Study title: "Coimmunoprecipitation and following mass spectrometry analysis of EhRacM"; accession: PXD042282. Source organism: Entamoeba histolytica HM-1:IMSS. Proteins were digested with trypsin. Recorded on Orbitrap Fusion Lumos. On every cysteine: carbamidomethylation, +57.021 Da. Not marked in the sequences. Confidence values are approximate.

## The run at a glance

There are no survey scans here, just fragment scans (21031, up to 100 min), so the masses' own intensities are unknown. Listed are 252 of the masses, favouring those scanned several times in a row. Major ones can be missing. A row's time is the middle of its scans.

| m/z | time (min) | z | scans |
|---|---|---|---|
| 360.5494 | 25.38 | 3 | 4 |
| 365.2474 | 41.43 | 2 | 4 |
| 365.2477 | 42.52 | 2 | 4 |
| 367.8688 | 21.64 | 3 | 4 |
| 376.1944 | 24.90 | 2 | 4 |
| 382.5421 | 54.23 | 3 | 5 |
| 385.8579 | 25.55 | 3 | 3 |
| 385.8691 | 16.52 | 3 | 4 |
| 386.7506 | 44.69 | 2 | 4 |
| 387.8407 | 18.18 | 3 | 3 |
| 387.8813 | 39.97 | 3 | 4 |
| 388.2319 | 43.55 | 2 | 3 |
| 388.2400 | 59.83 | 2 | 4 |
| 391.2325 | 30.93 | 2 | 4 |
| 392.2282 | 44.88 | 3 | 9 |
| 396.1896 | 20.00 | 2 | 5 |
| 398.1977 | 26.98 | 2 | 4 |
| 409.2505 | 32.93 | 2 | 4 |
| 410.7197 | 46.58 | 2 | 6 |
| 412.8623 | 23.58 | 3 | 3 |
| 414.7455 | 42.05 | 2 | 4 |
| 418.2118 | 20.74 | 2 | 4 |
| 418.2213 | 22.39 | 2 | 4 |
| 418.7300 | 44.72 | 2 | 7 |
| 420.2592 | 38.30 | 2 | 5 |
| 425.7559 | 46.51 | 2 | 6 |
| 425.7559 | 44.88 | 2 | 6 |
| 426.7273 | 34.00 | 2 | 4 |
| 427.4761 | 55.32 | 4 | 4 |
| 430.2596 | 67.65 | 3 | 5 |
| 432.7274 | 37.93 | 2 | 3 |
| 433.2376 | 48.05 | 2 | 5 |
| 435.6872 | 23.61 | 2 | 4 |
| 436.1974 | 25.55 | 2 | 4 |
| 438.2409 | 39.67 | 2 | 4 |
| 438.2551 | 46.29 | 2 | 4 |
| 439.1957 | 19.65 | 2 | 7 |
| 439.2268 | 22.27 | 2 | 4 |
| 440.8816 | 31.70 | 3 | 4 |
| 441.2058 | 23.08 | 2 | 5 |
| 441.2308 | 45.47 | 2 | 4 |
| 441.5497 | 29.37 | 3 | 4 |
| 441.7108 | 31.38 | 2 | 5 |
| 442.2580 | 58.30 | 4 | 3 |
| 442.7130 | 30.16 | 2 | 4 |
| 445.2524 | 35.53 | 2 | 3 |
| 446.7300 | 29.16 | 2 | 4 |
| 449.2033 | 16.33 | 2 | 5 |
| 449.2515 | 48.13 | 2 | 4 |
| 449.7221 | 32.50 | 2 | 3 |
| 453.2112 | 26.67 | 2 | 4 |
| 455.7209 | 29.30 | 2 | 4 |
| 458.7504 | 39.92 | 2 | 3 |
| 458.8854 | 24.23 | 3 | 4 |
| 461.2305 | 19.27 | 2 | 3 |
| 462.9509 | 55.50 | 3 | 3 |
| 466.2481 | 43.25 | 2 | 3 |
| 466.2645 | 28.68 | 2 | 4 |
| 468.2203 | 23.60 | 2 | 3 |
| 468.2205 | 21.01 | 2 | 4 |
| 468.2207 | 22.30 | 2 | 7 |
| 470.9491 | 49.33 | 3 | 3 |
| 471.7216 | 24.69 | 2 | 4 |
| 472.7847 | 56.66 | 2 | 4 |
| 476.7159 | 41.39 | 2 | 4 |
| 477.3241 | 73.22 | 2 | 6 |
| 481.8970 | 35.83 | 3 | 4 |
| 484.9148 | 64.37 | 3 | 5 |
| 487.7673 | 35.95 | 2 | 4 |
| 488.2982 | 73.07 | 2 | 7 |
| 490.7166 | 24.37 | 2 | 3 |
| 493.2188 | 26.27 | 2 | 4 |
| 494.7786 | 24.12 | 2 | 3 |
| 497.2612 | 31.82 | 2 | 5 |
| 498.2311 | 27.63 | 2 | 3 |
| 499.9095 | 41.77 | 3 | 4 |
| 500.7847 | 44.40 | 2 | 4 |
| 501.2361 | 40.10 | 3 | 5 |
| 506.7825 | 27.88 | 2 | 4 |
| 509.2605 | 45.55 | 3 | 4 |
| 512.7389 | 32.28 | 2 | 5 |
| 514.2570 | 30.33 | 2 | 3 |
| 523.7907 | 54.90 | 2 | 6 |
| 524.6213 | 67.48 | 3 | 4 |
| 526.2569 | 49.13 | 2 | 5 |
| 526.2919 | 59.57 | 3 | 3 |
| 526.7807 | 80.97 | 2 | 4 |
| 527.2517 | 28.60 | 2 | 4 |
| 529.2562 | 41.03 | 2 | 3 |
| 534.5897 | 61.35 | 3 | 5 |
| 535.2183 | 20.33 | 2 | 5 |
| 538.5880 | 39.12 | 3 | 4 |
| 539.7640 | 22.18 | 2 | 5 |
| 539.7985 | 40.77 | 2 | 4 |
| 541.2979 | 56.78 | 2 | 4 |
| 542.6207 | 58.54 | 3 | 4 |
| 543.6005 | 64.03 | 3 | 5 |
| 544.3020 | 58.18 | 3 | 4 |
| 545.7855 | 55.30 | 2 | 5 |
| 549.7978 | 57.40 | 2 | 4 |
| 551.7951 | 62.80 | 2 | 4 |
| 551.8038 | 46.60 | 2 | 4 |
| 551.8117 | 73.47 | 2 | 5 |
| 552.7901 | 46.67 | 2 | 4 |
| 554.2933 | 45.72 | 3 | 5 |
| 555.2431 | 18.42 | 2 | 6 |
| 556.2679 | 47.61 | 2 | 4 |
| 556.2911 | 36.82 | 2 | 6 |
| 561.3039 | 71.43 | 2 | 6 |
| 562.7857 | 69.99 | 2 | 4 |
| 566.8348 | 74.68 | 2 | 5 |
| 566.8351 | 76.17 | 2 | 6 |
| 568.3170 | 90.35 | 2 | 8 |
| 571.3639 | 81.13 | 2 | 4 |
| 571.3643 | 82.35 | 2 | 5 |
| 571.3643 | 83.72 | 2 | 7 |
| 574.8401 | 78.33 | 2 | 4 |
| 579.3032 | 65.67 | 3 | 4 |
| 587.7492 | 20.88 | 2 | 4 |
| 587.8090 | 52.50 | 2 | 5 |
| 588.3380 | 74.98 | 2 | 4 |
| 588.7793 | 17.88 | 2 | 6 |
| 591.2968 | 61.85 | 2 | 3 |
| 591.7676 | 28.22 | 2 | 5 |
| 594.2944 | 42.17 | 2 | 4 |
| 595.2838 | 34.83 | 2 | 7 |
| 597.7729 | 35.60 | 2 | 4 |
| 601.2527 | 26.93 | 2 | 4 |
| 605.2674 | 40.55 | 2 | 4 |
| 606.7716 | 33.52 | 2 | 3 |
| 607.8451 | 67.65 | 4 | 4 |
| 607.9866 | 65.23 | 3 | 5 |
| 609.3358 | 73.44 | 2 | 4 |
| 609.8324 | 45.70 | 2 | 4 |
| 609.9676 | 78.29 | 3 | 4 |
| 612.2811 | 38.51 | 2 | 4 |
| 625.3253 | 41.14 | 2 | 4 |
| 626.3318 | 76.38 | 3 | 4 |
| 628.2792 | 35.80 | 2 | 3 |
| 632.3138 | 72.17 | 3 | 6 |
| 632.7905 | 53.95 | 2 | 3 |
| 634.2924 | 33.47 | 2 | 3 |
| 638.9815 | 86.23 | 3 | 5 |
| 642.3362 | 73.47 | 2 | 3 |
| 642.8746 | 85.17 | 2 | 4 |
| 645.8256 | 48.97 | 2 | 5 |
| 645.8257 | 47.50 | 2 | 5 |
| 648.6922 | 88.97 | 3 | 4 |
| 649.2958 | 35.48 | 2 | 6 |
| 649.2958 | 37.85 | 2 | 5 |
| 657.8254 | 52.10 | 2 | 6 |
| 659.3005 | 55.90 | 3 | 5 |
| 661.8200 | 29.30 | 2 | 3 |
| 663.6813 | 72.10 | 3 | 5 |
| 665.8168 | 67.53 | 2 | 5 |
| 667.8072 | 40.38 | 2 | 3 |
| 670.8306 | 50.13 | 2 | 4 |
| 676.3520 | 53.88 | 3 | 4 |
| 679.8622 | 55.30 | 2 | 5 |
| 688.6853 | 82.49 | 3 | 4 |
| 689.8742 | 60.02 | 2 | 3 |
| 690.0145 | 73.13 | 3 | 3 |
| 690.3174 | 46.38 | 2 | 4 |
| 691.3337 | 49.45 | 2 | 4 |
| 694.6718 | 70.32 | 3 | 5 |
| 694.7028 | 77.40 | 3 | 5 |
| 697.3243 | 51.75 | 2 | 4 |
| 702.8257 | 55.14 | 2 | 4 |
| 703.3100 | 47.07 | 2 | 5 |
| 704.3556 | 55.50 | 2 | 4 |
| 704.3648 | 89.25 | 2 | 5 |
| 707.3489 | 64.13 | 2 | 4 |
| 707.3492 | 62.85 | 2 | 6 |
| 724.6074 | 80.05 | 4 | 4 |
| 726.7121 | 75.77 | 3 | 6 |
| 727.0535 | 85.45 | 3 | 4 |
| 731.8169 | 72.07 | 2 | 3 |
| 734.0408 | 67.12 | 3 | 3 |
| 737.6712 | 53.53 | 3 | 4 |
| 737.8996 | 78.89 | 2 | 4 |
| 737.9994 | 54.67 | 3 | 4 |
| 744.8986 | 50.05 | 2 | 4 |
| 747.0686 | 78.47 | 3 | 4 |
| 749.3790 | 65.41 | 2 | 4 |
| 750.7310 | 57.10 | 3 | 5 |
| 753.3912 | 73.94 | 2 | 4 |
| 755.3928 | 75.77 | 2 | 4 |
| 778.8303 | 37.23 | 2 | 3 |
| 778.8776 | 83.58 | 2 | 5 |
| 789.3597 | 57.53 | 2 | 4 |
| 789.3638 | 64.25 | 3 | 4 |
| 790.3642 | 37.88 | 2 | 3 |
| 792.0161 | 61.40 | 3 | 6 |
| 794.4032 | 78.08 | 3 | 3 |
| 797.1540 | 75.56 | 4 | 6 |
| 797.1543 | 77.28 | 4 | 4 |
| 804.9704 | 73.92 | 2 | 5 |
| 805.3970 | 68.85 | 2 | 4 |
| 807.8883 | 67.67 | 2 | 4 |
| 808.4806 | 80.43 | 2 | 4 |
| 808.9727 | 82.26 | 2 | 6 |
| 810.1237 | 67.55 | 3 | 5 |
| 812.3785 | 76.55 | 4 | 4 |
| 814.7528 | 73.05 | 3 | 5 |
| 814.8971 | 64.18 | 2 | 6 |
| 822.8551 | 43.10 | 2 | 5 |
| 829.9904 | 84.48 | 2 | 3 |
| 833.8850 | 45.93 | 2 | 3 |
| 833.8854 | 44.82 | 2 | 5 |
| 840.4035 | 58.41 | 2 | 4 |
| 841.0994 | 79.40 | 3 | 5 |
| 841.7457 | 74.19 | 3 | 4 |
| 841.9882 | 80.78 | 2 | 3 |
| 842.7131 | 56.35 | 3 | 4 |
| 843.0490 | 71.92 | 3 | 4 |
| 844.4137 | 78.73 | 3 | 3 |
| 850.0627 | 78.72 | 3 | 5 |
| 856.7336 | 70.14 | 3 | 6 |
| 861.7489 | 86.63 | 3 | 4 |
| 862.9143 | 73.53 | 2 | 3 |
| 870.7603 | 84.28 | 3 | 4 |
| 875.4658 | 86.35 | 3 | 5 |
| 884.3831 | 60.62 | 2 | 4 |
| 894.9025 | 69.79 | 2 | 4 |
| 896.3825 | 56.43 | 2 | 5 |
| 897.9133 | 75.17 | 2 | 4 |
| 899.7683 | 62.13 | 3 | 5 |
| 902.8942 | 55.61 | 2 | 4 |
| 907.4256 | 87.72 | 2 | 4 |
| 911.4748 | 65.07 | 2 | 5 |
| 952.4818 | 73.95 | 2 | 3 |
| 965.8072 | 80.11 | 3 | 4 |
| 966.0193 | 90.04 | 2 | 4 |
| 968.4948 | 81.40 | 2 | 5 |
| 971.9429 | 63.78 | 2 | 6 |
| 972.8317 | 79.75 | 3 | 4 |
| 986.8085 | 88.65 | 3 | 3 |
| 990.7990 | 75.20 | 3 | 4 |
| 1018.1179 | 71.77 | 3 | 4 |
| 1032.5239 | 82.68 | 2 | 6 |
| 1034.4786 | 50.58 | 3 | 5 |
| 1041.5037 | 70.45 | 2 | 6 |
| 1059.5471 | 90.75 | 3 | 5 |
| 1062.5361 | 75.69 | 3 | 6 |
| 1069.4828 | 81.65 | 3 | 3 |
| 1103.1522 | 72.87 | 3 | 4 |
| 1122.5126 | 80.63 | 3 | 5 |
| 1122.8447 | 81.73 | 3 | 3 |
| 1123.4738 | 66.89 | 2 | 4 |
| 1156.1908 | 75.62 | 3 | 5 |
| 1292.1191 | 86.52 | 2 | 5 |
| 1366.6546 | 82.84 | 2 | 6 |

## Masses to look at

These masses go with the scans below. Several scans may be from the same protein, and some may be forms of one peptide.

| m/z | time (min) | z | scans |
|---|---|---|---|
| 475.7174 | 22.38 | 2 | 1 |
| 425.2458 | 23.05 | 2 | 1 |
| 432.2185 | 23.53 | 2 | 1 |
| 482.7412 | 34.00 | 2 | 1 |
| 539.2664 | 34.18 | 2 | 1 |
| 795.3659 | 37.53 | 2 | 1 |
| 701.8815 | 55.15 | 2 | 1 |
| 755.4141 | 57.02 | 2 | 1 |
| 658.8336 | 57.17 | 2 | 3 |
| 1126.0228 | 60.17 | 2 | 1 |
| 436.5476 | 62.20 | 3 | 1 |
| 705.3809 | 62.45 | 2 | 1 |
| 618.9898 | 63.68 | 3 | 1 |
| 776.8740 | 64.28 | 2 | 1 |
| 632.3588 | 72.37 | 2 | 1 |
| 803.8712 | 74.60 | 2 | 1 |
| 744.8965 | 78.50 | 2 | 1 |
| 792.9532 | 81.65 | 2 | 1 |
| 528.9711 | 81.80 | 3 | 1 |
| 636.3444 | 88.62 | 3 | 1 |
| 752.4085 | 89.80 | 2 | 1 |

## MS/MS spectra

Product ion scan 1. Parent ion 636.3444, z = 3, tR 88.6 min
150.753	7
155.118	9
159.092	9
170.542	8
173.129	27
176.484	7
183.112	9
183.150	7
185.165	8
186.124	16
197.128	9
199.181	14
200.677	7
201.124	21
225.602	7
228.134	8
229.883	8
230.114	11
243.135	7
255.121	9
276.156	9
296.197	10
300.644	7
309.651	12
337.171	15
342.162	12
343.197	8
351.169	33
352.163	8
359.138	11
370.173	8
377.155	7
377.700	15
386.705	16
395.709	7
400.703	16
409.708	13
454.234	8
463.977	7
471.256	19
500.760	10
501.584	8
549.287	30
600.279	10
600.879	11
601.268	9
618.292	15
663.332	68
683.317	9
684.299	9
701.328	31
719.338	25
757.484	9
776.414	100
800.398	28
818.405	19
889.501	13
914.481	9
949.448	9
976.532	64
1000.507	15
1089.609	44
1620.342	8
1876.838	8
Identified fragments:
y2	276.156
y5	549.287
y6	663.332
y7	776.414
y8	889.501
y9	976.532
y10	1089.609
b2	230.114
b3	343.197
b4	471.256
b5	618.292
b6	719.338
b7	818.405
b4-NH3	454.234
b5-H2O	600.279
b5-NH3	601.268
b6-H2O	701.328
b7-H2O	800.398
b9-H2O	1000.507
int. TV-CO	173.129
int. TV-H2O	183.112
int. TV	201.124
int. LN	228.134
Potential peptides:
1. QTIQM[+15.9949]TVLSILNSSVEK	99%
Protein: Uncharacterized protein (EHI_114200, C4M427)

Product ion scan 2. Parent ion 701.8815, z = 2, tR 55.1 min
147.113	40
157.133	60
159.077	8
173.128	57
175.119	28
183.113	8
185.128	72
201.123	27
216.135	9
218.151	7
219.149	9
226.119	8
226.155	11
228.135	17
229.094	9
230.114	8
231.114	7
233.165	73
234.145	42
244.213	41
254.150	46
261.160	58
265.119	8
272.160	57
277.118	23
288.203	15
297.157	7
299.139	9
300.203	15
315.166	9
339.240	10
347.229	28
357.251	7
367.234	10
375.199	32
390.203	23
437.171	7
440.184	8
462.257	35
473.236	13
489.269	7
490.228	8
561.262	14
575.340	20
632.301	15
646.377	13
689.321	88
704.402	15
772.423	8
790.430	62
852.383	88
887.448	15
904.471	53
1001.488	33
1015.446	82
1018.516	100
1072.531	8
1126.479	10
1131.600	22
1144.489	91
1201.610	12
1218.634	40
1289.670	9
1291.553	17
Identified fragments:
y1	147.113
y2	234.145
y3	347.229
y4	462.257
y5	575.340
y6	646.377
y8	790.430
y9	904.471
y10	1018.516
y11	1131.600
y12	1218.634
y13	1289.670
b2	185.128
b3	272.160
y2-H2O	216.135
y8-H2O	772.423
y9-NH3	887.448
y10-NH3	1001.488
y12-NH3	1201.610
b3-H2O	254.150
b4-H2O	367.234
a2	157.133
int. AS	159.077
int. SL-CO	173.128
int. SL-H2O	183.113
int. SL	201.123
int. LN	228.135
int. NN	229.094
int. SLN-H2O	297.157
int. SLN	315.166
Potential peptides:
1. LASLNNSGALDLSK	99%
Protein: RNA helicase (EHI_036900, C4M9V7)
Probably co-isolated: IFEYYGAADAER/2 at m/z 702.83, with y1 175.119, b2 261.160, y3 375.199, b3 390.203, y4 490.228, y5 561.262, y6 632.301, y7 689.321, y8 852.383, y9 1015.446, y10 1144.489, y11 1291.553

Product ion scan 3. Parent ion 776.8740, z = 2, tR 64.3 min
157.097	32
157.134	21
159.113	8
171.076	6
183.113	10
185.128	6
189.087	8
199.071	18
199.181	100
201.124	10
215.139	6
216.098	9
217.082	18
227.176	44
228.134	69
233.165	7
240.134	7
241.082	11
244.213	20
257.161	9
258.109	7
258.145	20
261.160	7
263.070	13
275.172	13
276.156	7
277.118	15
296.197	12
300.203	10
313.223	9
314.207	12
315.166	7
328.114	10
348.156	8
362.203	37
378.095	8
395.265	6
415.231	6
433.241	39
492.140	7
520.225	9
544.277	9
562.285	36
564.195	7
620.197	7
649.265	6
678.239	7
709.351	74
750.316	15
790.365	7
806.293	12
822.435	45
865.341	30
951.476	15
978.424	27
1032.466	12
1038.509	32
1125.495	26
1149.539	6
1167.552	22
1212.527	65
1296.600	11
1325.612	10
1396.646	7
Identified fragments:
y2	276.156
y4	520.225
y5	649.265
y6	750.316
y7	865.341
y8	978.424
y9	1125.495
y10	1212.527
y11	1325.612
y12	1396.646
b2	157.097
b3	228.134
y2-H2O	258.145
Potential peptides:
1. GVAISFIDTEEDEK	99%
Protein: RNA helicase (EHI_036900, C4M9V7)
Probably co-isolated: IISVDM[+15.9949]DNQEESELFEASQK/3 at m/z 776.69, with b2 227.176, y2 275.172, b3 314.207, y3 362.203, y4 433.241, y5 562.285, y6 709.351, b7 790.365, y7 822.435, y8 951.476, b9 1032.466, y9 1038.509, y10 1167.552, y11 1296.600

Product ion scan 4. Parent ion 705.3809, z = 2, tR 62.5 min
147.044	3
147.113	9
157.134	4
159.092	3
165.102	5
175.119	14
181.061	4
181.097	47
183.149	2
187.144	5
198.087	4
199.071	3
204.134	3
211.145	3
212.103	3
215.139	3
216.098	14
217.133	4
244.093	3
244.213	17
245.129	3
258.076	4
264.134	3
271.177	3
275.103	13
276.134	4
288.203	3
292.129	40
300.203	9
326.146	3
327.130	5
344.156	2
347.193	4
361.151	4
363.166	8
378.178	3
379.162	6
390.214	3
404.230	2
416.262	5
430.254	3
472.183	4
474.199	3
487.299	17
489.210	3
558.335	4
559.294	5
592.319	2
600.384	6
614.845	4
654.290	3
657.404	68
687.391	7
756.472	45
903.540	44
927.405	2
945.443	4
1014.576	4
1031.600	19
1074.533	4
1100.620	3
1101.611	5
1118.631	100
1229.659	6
Identified fragments:
y1	175.119
y2	288.203
y3	416.262
y4	487.299
y5	600.384
y6	657.404
y7	756.472
y8	903.540
y9	1031.600
y10	1118.631
b2	292.129
b3	379.162
b5	654.290
y2-NH3	271.177
y9-NH3	1014.576
y10-H2O	1100.620
y10-NH3	1101.611
y11-NH3	1229.659
y11-H2O²⁺	614.845
b2-NH3	275.103
b3-H2O	361.151
b4-H2O	489.210
a2	264.134
int. QS-H2O	198.087
int. QS	216.098
int. QF	276.134
int. QSQ-H2O	326.146
int. QSQ	344.156
int. SQF	363.166
Potential peptides:
1. YQSQFVGIAQIR	99%
Protein: Ras guanine nucleotide exchange factor, putative (EHI_092420, C4LV04)

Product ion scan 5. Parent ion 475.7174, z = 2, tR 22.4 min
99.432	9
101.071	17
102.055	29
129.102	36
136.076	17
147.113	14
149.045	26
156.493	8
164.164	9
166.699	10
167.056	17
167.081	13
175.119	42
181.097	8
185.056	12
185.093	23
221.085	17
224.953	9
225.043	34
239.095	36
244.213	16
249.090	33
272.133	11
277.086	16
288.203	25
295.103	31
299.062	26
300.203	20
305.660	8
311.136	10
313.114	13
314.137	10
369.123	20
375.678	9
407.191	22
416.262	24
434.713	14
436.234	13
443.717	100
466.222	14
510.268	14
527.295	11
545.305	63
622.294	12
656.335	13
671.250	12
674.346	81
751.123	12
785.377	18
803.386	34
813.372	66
Identified fragments:
y1	175.119
y2	288.203
y3	416.262
y4	545.305
y5	674.346
y6	803.386
b2	277.086
y4-H2O	527.295
y5-H2O	656.335
y6-H2O	785.377
a2	249.090
precursor-CH4SO²⁺	443.717
imm Q	101.071
imm E	102.055
Potential peptides:
1. M[+15.9949]EEEQLR	99%
Protein: RNA recognition motif domain containing protein (EHI_137710, C4LZD4)

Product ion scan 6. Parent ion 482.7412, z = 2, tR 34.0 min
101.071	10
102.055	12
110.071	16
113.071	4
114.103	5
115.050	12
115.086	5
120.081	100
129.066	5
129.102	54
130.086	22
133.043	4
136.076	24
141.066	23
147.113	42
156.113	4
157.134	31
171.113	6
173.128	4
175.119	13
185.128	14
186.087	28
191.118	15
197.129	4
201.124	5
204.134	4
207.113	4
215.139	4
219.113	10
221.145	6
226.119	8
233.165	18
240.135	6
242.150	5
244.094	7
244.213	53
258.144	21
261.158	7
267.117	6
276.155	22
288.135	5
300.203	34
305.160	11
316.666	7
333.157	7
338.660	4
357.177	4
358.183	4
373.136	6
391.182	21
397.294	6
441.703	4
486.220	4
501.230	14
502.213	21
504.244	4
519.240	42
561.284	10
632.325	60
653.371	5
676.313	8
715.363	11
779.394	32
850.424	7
Identified fragments:
y1	147.113
y2	276.155
y3	391.182
y4	519.240
y5	632.325
y5²⁺	316.666
y6	779.394
y7	850.424
b2	115.050
b3	186.087
b4	333.157
y1-H2O	129.102
y1-NH3	130.086
y2-H2O	258.144
y4-H2O	501.230
y4-NH3	502.213
a4	305.160
int. GA	129.066
int. AF-CO	191.118
int. AF	219.113
int. FI-CO	233.165
int. IQ	242.150
int. QD	244.094
int. FI	261.158
int. IQD	357.177
int. QDE	373.136
int. IQDE	486.220
int. FIQD	504.244
imm Q	101.071
imm E	102.055
imm F	120.081
Potential peptides:
1. GGAFIQDEK	99%
Protein: RNA recognition motif domain containing protein (EHI_137710, C4LZD4)

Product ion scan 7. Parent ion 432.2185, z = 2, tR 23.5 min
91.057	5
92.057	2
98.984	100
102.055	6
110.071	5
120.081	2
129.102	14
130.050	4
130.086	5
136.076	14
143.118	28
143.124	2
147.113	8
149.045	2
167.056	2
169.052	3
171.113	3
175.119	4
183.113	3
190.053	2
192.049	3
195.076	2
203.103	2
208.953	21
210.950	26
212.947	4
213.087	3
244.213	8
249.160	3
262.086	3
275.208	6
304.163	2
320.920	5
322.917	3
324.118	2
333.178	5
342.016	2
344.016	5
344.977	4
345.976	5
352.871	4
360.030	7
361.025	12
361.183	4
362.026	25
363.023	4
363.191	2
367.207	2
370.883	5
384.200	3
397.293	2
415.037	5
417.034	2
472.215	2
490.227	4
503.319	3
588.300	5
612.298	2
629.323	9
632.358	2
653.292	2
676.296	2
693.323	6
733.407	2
Identified fragments:
y1	147.113
y3	333.178
y6	693.323
b2	171.113
y1-H2O	129.102
y1-NH3	130.086
y6-CH4SO	629.323
y6-NH3	676.296
a2	143.118
imm E	102.055
Potential peptides:
1. GLNM[+15.9949]VGEK	35%
Protein: RNA recognition motif domain containing protein (EHI_137710, C4LZD4), if the peptide is right

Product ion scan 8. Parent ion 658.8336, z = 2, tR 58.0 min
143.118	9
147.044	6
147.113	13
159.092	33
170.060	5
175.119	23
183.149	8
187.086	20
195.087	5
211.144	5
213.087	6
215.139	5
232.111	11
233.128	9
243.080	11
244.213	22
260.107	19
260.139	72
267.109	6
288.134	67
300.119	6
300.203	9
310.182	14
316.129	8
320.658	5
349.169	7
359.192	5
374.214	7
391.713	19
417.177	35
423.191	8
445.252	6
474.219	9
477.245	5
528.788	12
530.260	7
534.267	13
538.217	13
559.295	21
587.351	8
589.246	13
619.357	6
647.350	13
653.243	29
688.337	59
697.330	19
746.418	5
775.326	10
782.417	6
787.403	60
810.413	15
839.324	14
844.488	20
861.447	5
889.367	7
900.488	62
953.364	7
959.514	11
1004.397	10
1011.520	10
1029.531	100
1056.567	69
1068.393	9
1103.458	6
Identified fragments:
y1	175.119
y3	374.214
y4	445.252
y5	559.295
y6	688.337
y7	787.403
y8	900.488
y9	1029.531
b2	288.134
b3	417.177
b4	530.260
y9-H2O	1011.520
a2	260.139
int. WE	316.129
imm W	159.092
Potential peptides:
1. TWELVENAAQR	99%
Protein: Ras guanine nucleotide exchange factor, putative (EHI_092420, C4LV04)

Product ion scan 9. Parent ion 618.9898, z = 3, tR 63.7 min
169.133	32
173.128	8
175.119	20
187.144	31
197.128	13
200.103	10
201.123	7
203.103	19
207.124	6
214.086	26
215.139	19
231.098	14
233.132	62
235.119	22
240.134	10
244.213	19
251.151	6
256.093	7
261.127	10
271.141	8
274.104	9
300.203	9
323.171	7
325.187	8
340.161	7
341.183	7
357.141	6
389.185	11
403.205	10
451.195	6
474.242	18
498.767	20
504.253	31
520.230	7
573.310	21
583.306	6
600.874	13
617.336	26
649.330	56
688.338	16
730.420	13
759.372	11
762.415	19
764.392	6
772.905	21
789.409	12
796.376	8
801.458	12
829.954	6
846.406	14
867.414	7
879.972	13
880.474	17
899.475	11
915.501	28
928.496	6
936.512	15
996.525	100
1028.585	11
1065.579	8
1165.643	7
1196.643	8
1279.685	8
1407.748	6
Identified fragments:
y1	175.119
y5	649.330
y6	762.415
y7	899.475
y8	996.525
y8²⁺	498.767
y10	1196.643
b2	261.127
b3	389.185
y14-NH3²⁺	789.409
b2-CH4SO	197.128
b3-CH4SO	325.187
a2	233.132
int. QAA	271.141
Potential peptides:
1. M[+15.9949]IQAAQSIPHLPTFER	99%
Protein: Ras guanine nucleotide exchange factor, putative (EHI_092420, C4LV04)

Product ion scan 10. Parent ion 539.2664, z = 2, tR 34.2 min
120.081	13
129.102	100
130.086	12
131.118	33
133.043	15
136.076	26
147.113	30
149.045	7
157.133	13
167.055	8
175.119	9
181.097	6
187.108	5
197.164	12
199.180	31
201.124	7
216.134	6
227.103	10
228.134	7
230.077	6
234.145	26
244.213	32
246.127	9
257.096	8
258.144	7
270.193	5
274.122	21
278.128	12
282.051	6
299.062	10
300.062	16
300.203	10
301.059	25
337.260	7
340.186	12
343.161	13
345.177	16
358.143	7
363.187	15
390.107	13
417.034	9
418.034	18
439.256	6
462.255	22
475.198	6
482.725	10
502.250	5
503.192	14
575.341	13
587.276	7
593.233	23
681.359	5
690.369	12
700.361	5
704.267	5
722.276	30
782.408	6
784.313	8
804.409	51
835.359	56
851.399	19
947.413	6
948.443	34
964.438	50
Identified fragments:
y1	147.113
y2	234.145
y3	363.187
y4	462.255
y5	575.341
y6	690.369
y7	804.409
y8	964.438
y8²⁺	482.725
b2	274.122
b4	503.192
y1-H2O	129.102
y1-NH3	130.086
y2-H2O	216.134
y3-H2O	345.177
y8-NH3	947.413
a2	246.127
a4	475.198
int. NDI	343.161
int. CND	390.107
imm C(cam)	133.043
Potential peptides:
1. ICNDIVESK	99%
Protein: Ras guanine nucleotide exchange factor, putative (EHI_092420, C4LV04)

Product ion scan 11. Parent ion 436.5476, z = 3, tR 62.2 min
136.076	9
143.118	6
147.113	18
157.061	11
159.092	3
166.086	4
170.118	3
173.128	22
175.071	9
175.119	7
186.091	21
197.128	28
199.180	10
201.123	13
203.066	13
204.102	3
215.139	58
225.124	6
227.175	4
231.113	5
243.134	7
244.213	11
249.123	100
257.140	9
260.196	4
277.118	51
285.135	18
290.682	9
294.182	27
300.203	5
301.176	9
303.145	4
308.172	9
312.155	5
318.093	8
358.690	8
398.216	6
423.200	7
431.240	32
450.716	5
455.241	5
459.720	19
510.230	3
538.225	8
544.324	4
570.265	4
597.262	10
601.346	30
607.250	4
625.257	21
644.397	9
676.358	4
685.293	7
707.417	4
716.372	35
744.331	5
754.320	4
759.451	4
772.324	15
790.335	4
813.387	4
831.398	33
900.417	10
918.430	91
Identified fragments:
y1	147.113
y2	294.182
y3	431.240
y4	544.324
y5	601.346
y5²⁺	301.176
y6	716.372
y6²⁺	358.690
y7	831.398
y8	918.430
y8²⁺	459.720
b2	277.118
y7-H2O	813.387
y8-H2O	900.417
y8-H2O²⁺	450.716
a2	249.123
int. IS-CO	173.128
int. SD-CO	175.071
int. IS	201.123
int. SD	203.066
int. EI-CO	215.139
int. EI-H2O	225.124
int. EI	243.134
int. HF-CO	257.140
int. HF	285.135
int. GLH	308.172
int. SDD	318.093
int. LHF	398.216
int. DGLH	423.200
int. GLHF	455.241
Potential peptides:
1. FEISDDGLHFK	99%
Protein: Uncharacterized protein (EHI_011850, C4LTI1)

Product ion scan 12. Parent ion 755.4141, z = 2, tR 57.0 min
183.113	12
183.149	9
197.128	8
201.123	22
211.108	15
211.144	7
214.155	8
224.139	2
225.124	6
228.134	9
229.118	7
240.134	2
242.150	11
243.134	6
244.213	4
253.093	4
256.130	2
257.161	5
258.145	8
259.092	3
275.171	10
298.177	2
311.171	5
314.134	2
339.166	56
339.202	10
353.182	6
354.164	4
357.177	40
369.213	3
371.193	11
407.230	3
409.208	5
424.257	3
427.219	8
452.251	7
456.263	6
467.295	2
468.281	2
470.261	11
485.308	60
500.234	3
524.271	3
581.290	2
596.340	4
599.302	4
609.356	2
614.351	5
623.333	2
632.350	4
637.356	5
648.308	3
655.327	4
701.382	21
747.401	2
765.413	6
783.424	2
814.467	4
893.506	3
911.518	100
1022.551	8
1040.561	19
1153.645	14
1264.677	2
Identified fragments:
y2	275.171
y4	485.308
y5	614.351
y6	701.382
y7	814.467
y8	911.518
y8²⁺	456.263
y9	1040.561
y10	1153.645
b2	229.118
b3	357.177
b4	470.261
b5	599.302
y2-H2O	257.161
y2-NH3	258.145
y4-H2O	467.295
y4-NH3	468.281
y5-H2O	596.340
y8-H2O	893.506
y9-H2O	1022.551
y11-NH3	1264.677
y11-H2O²⁺	632.350
b2-H2O	211.108
b3-H2O	339.166
b4-H2O	452.251
b5-H2O	581.290
a2	201.123
int. PI-CO	183.149
int. PI	211.144
int. QL-CO	214.155
int. LE-H2O	225.124
int. VQ	228.134
int. QL	242.150
int. LE	243.134
int. PIS	298.177
int. SEP	314.134
int. PIQ	339.202
int. QLE-H2O	353.182
int. QLE	371.193
int. EPIS	427.219
int. PISEP	524.271
int. PISEPI	637.356
Potential peptides:
1. EVQLEPISEPIQK	99%
Protein: Uncharacterized protein (EHI_011850, C4LTI1)

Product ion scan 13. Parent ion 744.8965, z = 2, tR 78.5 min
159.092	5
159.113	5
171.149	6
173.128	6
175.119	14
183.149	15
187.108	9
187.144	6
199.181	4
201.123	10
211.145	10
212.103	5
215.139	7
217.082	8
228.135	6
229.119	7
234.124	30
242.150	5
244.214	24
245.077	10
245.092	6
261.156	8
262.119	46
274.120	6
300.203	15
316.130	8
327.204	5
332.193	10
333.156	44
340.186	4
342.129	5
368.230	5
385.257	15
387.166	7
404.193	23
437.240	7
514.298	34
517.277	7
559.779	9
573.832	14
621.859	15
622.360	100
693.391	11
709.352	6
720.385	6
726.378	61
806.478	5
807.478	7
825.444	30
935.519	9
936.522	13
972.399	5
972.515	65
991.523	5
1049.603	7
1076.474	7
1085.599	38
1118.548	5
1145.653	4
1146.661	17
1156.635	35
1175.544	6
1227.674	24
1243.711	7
Identified fragments:
y1	175.119
y3	385.257
y4	514.298
y6	726.378
y7	825.444
y8	972.515
y9	1085.599
y10	1156.635
y11	1227.674
b2	262.119
b3	333.156
b4	404.193
b5	517.277
y3-NH3	368.230
y6-NH3	709.352
b2-NH3	245.092
b3-NH3	316.130
b4-NH3	387.166
a2	234.124
int. PI-CO	183.149
int. PI	211.145
int. EPI	340.186
Potential peptides:
1. NFAALFVPDEPIR	99%
Protein: U1 small nuclear ribonucleoprotein subunit, putative (EHI_153670, C4LSE9)
Probably co-isolated: DEPPIEIFTIAGGK/2 at m/z 743.89, with b2 245.077, y3 261.156, y4 332.193, b3 342.129, y7 693.391, y8 806.478, y9 935.519, y11 1145.653

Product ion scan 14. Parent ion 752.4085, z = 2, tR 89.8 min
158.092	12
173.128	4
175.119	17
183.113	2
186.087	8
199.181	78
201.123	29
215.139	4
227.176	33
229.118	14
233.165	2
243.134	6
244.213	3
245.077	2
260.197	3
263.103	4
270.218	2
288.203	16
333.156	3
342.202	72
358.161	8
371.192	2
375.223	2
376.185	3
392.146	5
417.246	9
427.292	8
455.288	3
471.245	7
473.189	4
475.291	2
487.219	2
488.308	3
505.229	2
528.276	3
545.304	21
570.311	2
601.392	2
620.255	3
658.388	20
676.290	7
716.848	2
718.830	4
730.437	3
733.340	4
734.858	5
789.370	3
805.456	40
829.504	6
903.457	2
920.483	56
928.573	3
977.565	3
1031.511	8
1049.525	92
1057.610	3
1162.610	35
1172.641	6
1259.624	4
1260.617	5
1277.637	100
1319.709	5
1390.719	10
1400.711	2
Identified fragments:
y1	175.119
y2	288.203
y3	417.246
y4	545.304
y5	658.388
y6	805.456
y7	920.483
y8	1049.525
y9	1162.610
y10	1277.637
y11	1390.719
b2	227.176
b3	342.202
b4	455.288
y1-NH3	158.092
y4-NH3	528.276
y7-NH3	903.457
y8-H2O	1031.511
y10-H2O	1259.624
y10-NH3	1260.617
a2	199.181
a4	427.292
int. LD-CO	201.123
int. IE-CO	215.139
int. LD	229.118
int. IE	243.134
int. ED	245.077
int. DF	263.103
int. DIE	358.161
int. IQE	371.192
int. DFI	376.185
int. EDF	392.146
int. LDIE	471.245
int. DIED	473.189
int. IEDF	505.229
Potential peptides:
1. LLDIEDFIQEIR	99%
Protein: Uncharacterized protein (EHI_114200, C4M427)

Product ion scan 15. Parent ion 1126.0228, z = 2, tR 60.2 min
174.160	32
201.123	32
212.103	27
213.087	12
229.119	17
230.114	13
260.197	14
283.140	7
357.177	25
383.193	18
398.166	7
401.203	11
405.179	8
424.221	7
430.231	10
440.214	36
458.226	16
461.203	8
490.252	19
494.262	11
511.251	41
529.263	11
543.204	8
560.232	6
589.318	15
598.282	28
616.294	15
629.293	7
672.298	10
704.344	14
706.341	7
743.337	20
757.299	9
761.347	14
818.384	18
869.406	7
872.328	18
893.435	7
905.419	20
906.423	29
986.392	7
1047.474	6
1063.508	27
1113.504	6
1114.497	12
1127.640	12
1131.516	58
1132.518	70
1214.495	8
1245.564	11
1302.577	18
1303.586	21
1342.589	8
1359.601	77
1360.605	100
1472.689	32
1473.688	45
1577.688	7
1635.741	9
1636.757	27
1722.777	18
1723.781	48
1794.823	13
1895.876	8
Identified fragments:
y2	260.197
y4	490.252
y5	589.318
y6	704.344
y7	818.384
y8	905.419
y10	1131.516
y11	1245.564
y12	1302.577
y13	1359.601
y14	1472.689
y15	1635.741
y16	1722.777
b2	229.119
b3	357.177
b4	458.226
b5	529.263
b6	616.294
y10-H2O	1113.504
y10-NH3	1114.497
y13-NH3	1342.589
b4-H2O	440.214
b5-H2O	511.251
b6-H2O	598.282
b7-H2O	761.347
a2	201.123
a4	430.231
int. NP	212.103
int. QT	230.114
int. GNPE	398.166
int. PESND	543.204
y10+i	1132.518
y12+i	1303.586
y13+i	1360.605
y14+i	1473.688
Potential peptides:
1. DIQTASYIGGNPESNDVDDLK	99%
Protein: RNA helicase (EHI_036900, C4M9V7)

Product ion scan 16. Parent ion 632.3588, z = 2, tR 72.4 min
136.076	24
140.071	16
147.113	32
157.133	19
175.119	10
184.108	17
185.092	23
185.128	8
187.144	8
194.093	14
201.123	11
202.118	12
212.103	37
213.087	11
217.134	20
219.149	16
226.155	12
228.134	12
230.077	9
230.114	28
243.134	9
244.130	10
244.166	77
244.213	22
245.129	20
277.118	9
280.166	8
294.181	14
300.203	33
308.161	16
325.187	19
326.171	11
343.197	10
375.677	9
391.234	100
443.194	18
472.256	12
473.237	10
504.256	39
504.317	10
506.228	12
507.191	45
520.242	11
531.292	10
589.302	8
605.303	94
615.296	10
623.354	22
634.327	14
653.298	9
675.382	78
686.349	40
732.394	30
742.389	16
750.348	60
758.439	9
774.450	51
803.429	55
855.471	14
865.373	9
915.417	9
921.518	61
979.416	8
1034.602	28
Identified fragments:
y1	147.113
y2	294.181
y3	391.234
y4	504.317
y6	675.382
y7	774.450
y8	921.518
y9	1034.602
b2	230.114
b3	343.197
b2-H2O	212.103
b2-NH3	213.087
b3-H2O	325.187
b3-NH3	326.171
b4-H2O	472.256
b4-NH3	473.237
b7-H2O	742.389
b8-H2O	855.471
a2	202.118
precursor-H2O²⁺	623.354
Potential peptides:
1. QTIFVGNLPFK	99%
Protein: RNA recognition motif domain containing protein (EHI_137710, C4LZD4)
Probably co-isolated: KDFELVAINDPFM[+15.9949]DPK/3 at m/z 632.31, with b2 244.130, y2 244.166, y4 506.228, b4 520.242, y5 653.298, b6 732.394, y6 750.348, b7 803.429, y7 865.373, y8 979.416

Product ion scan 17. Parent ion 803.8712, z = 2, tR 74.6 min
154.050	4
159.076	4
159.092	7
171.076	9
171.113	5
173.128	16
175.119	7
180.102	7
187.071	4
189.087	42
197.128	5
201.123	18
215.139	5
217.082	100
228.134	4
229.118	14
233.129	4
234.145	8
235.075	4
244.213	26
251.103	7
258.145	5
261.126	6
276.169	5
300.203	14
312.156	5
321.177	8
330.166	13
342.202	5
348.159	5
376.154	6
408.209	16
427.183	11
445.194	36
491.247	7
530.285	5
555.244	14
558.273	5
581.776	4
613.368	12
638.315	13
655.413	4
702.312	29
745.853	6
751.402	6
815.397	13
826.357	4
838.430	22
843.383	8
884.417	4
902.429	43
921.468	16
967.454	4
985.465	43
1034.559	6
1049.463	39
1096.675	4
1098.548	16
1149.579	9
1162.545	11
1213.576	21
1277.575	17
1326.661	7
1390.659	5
Identified fragments:
y2	234.145
y3	321.177
y4	408.209
y5	555.244
y6	702.312
y7	815.397
y8	902.429
y9	1049.463
y10	1162.545
y10²⁺	581.776
y11	1277.575
y12	1390.659
b2	217.082
b3	330.166
b4	445.194
b5	558.273
y5-CH4SO	491.247
y6-CH4SO	638.315
y7-CH4SO	751.402
y8-CH4SO	838.430
y8-H2O	884.417
y9-CH4SO	985.465
y10-CH4SO	1098.548
y11-CH4SO	1213.576
y12-CH4SO	1326.661
b3-H2O	312.156
b4-H2O	427.183
a2	189.087
a5	530.285
int. SL-CO	173.128
int. SL	201.123
int. LD	229.118
int. M[+15.9949]S	235.075
int. IM[+15.9949]	261.126
int. LDI	342.202
int. IM[+15.9949]S	348.159
int. DIM[+15.9949]	376.154
Potential peptides:
1. SELDIM[+15.9949]SLFM[+15.9949]SSSK	99%
Protein: RNA helicase (EHI_036900, C4M9V7)

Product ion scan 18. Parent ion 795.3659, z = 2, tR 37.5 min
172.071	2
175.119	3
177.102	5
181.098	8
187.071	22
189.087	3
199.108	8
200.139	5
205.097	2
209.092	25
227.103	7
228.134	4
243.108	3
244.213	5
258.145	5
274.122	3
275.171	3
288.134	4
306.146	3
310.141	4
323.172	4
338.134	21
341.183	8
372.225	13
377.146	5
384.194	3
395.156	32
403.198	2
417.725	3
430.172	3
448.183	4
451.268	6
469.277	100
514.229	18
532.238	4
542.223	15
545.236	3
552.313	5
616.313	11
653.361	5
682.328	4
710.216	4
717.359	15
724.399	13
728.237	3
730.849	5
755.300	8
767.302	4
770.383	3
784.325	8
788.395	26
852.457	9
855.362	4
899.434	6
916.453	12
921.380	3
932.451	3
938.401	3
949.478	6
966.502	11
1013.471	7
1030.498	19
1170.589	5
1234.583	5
Identified fragments:
y2	275.171
y3	372.225
y4	469.277
y5	616.313
y6	717.359
y7	788.395
y8	916.453
y9	1030.498
y11	1234.583
y13²⁺	730.849
b2	227.103
y2-NH3	258.145
y4-H2O	451.268
y5-CH4SO	552.313
y6-CH4SO	653.361
y7-CH4SO	724.399
y7-H2O	770.383
y8-CH4SO	852.457
y8-NH3	899.434
y9-CH4SO	966.502
y9-NH3	1013.471
y11-CH4SO	1170.589
b2-H2O	209.092
b3-H2O	338.134
b4-H2O	395.156
b5-H2O	542.223
b7-H2O	784.325
b8-H2O	855.362
a2	199.108
int. GF-CO	177.102
int. EG	187.071
int. GF	205.097
int. NQ	243.108
int. PPQ	323.172
int. EGFN	448.183
int. PEGFN	545.236
Potential peptides:
1. EPEGFNQATM[+15.9949]PPQK	99%
Protein: Uncharacterized protein (EHI_011850, C4LTI1)

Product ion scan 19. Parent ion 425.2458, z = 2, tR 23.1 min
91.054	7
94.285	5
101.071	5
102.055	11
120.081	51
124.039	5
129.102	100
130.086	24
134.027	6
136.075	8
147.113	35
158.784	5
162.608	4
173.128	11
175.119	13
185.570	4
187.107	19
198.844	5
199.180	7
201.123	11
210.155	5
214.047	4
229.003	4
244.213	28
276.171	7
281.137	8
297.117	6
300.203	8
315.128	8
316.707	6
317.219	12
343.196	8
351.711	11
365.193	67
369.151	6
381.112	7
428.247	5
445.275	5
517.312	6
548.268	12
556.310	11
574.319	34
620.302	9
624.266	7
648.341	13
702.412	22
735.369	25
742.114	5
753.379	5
Identified fragments:
y1	147.113
y3	317.219
y4	445.275
y5	574.319
y6	702.412
y6²⁺	351.711
b2	276.171
y1-H2O	129.102
y1-NH3	130.086
y4-NH3	428.247
y5-H2O	556.310
y6-NH3²⁺	343.196
int. EQG-H2O	297.117
int. EQG	315.128
imm Q	101.071
imm E	102.055
imm F	120.081
Potential peptides:
1. FKEQGLK	90%
Protein: Ras guanine nucleotide exchange factor, putative (EHI_092420, C4LV04)

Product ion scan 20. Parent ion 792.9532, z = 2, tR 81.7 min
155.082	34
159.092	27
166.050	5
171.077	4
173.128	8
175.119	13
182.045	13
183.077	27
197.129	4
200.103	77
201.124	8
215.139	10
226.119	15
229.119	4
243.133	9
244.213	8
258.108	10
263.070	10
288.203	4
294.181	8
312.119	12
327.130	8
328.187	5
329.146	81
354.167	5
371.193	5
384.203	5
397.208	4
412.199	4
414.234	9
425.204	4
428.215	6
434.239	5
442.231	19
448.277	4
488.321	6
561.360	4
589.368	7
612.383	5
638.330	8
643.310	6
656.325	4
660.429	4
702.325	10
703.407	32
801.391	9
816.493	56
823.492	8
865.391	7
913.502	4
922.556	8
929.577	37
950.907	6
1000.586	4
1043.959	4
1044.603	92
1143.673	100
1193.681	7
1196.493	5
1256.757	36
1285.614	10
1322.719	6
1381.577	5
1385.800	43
Identified fragments:
y1	175.119
y2	288.203
y4	488.321
y5	589.368
y6	703.407
y7	816.493
y8	929.577
y9	1044.603
y10	1143.673
y11	1256.757
y12	1385.800
b2	200.103
b3	329.146
b4	442.231
b6	656.325
b2-NH3	183.077
b3-NH3	312.119
b4-NH3	425.204
a4	414.234
int. SL-CO	173.128
int. SL	201.124
int. EI-CO	215.139
int. DI	229.119
int. EI	243.133
int. QE	258.108
int. IVD	328.187
int. QEI	371.193
Potential peptides:
1. AQEIVDIINTSLLR	99%
Protein: Uncharacterized protein (EHI_011850, C4LTI1)

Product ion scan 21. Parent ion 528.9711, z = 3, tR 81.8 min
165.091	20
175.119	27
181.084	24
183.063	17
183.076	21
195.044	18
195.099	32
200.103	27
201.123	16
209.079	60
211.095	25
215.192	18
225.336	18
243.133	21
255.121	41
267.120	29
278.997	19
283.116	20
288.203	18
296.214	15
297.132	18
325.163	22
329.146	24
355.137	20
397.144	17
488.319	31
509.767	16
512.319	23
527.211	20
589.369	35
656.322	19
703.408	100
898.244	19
Same neutral mass as scan 20, in a different charge state and at about the same time. The peaks in common include scan 20's b2, b3, b6, y1, y2, y4, y5 and y6.
Identified fragments:
y1	175.119
y2	288.203
y4	488.319
y5	589.369
y6	703.408
b2	200.103
b3	329.146
b6	656.322
b2-NH3	183.076
Potential peptides:
1. AQEIVDIINTSLLR	99%
Protein: Uncharacterized protein (EHI_011850, C4LTI1)

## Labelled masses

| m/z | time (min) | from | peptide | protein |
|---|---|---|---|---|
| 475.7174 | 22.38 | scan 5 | M[+15.9949]EEEQLR | RNA recognition motif domain containing protein (C4LZD4) |
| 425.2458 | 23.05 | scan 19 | FKEQGLK | Ras guanine nucleotide exchange factor, putative (C4LV04) |
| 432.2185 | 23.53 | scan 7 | GLNM[+15.9949]VGEK (only a guess) | RNA recognition motif domain containing protein (C4LZD4), if the peptide is right |
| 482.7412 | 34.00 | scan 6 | GGAFIQDEK | RNA recognition motif domain containing protein (C4LZD4) |
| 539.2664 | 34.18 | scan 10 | ICNDIVESK | Ras guanine nucleotide exchange factor, putative (C4LV04) |
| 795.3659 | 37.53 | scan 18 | EPEGFNQATM[+15.9949]PPQK | Uncharacterized protein (C4LTI1) |
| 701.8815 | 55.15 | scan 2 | LASLNNSGALDLSK | RNA helicase (C4M9V7) |
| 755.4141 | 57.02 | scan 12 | EVQLEPISEPIQK | Uncharacterized protein (C4LTI1) |
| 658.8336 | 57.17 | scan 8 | TWELVENAAQR | Ras guanine nucleotide exchange factor, putative (C4LV04) |
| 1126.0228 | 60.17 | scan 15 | DIQTASYIGGNPESNDVDDLK | RNA helicase (C4M9V7) |
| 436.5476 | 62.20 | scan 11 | FEISDDGLHFK | Uncharacterized protein (C4LTI1) |
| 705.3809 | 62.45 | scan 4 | YQSQFVGIAQIR | Ras guanine nucleotide exchange factor, putative (C4LV04) |
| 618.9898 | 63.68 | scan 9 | M[+15.9949]IQAAQSIPHLPTFER | Ras guanine nucleotide exchange factor, putative (C4LV04) |
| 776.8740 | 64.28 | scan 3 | GVAISFIDTEEDEK | RNA helicase (C4M9V7) |
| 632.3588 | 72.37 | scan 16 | QTIFVGNLPFK | RNA recognition motif domain containing protein (C4LZD4) |
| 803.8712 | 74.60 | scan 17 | SELDIM[+15.9949]SLFM[+15.9949]SSSK | RNA helicase (C4M9V7) |
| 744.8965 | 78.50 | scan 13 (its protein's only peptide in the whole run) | NFAALFVPDEPIR | U1 small nuclear ribonucleoprotein subunit, putative (C4LSE9) (rests on one peptide) |
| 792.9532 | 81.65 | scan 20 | AQEIVDIINTSLLR | Uncharacterized protein (C4LTI1) |
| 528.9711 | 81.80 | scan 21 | AQEIVDIINTSLLR | Uncharacterized protein (C4LTI1) |
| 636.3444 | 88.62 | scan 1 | QTIQM[+15.9949]TVLSILNSSVEK | Uncharacterized protein (C4M427) |
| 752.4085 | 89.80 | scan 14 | LLDIEDFIQEIR | Uncharacterized protein (C4M427) |

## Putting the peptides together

- Scans 1 and 14: 2 peptides of Uncharacterized protein (EHI_114200, C4M427). These scans cover residues 31-42 and 355-371 of its 526 residues.
- Scans 2, 3, 15 and 17: 4 peptides of RNA helicase (EHI_036900, C4M9V7). These scans cover residues 135-155, 169-182, 199-212 and 377-390 of its 419 residues.
- Scans 4, 8, 9, 10 and 19: 5 peptides of Ras guanine nucleotide exchange factor, putative (EHI_092420, C4LV04). These scans cover residues 72-78, 130-138, 183-194, 196-211 and 337-347 of its 464 residues.
- Scans 5, 6 and 16: 3 peptides of RNA recognition motif domain containing protein (EHI_137710, C4LZD4). These scans cover residues 210-218 and 282-299 of its 414 residues. Scan 7 may belong here too.
- Scans 11, 12, 18, 20 and 21: 4 peptides of Uncharacterized protein (EHI_011850, C4LTI1). These scans cover residues 39-52, 111-124, 187-199 and 307-317 of its 336 residues.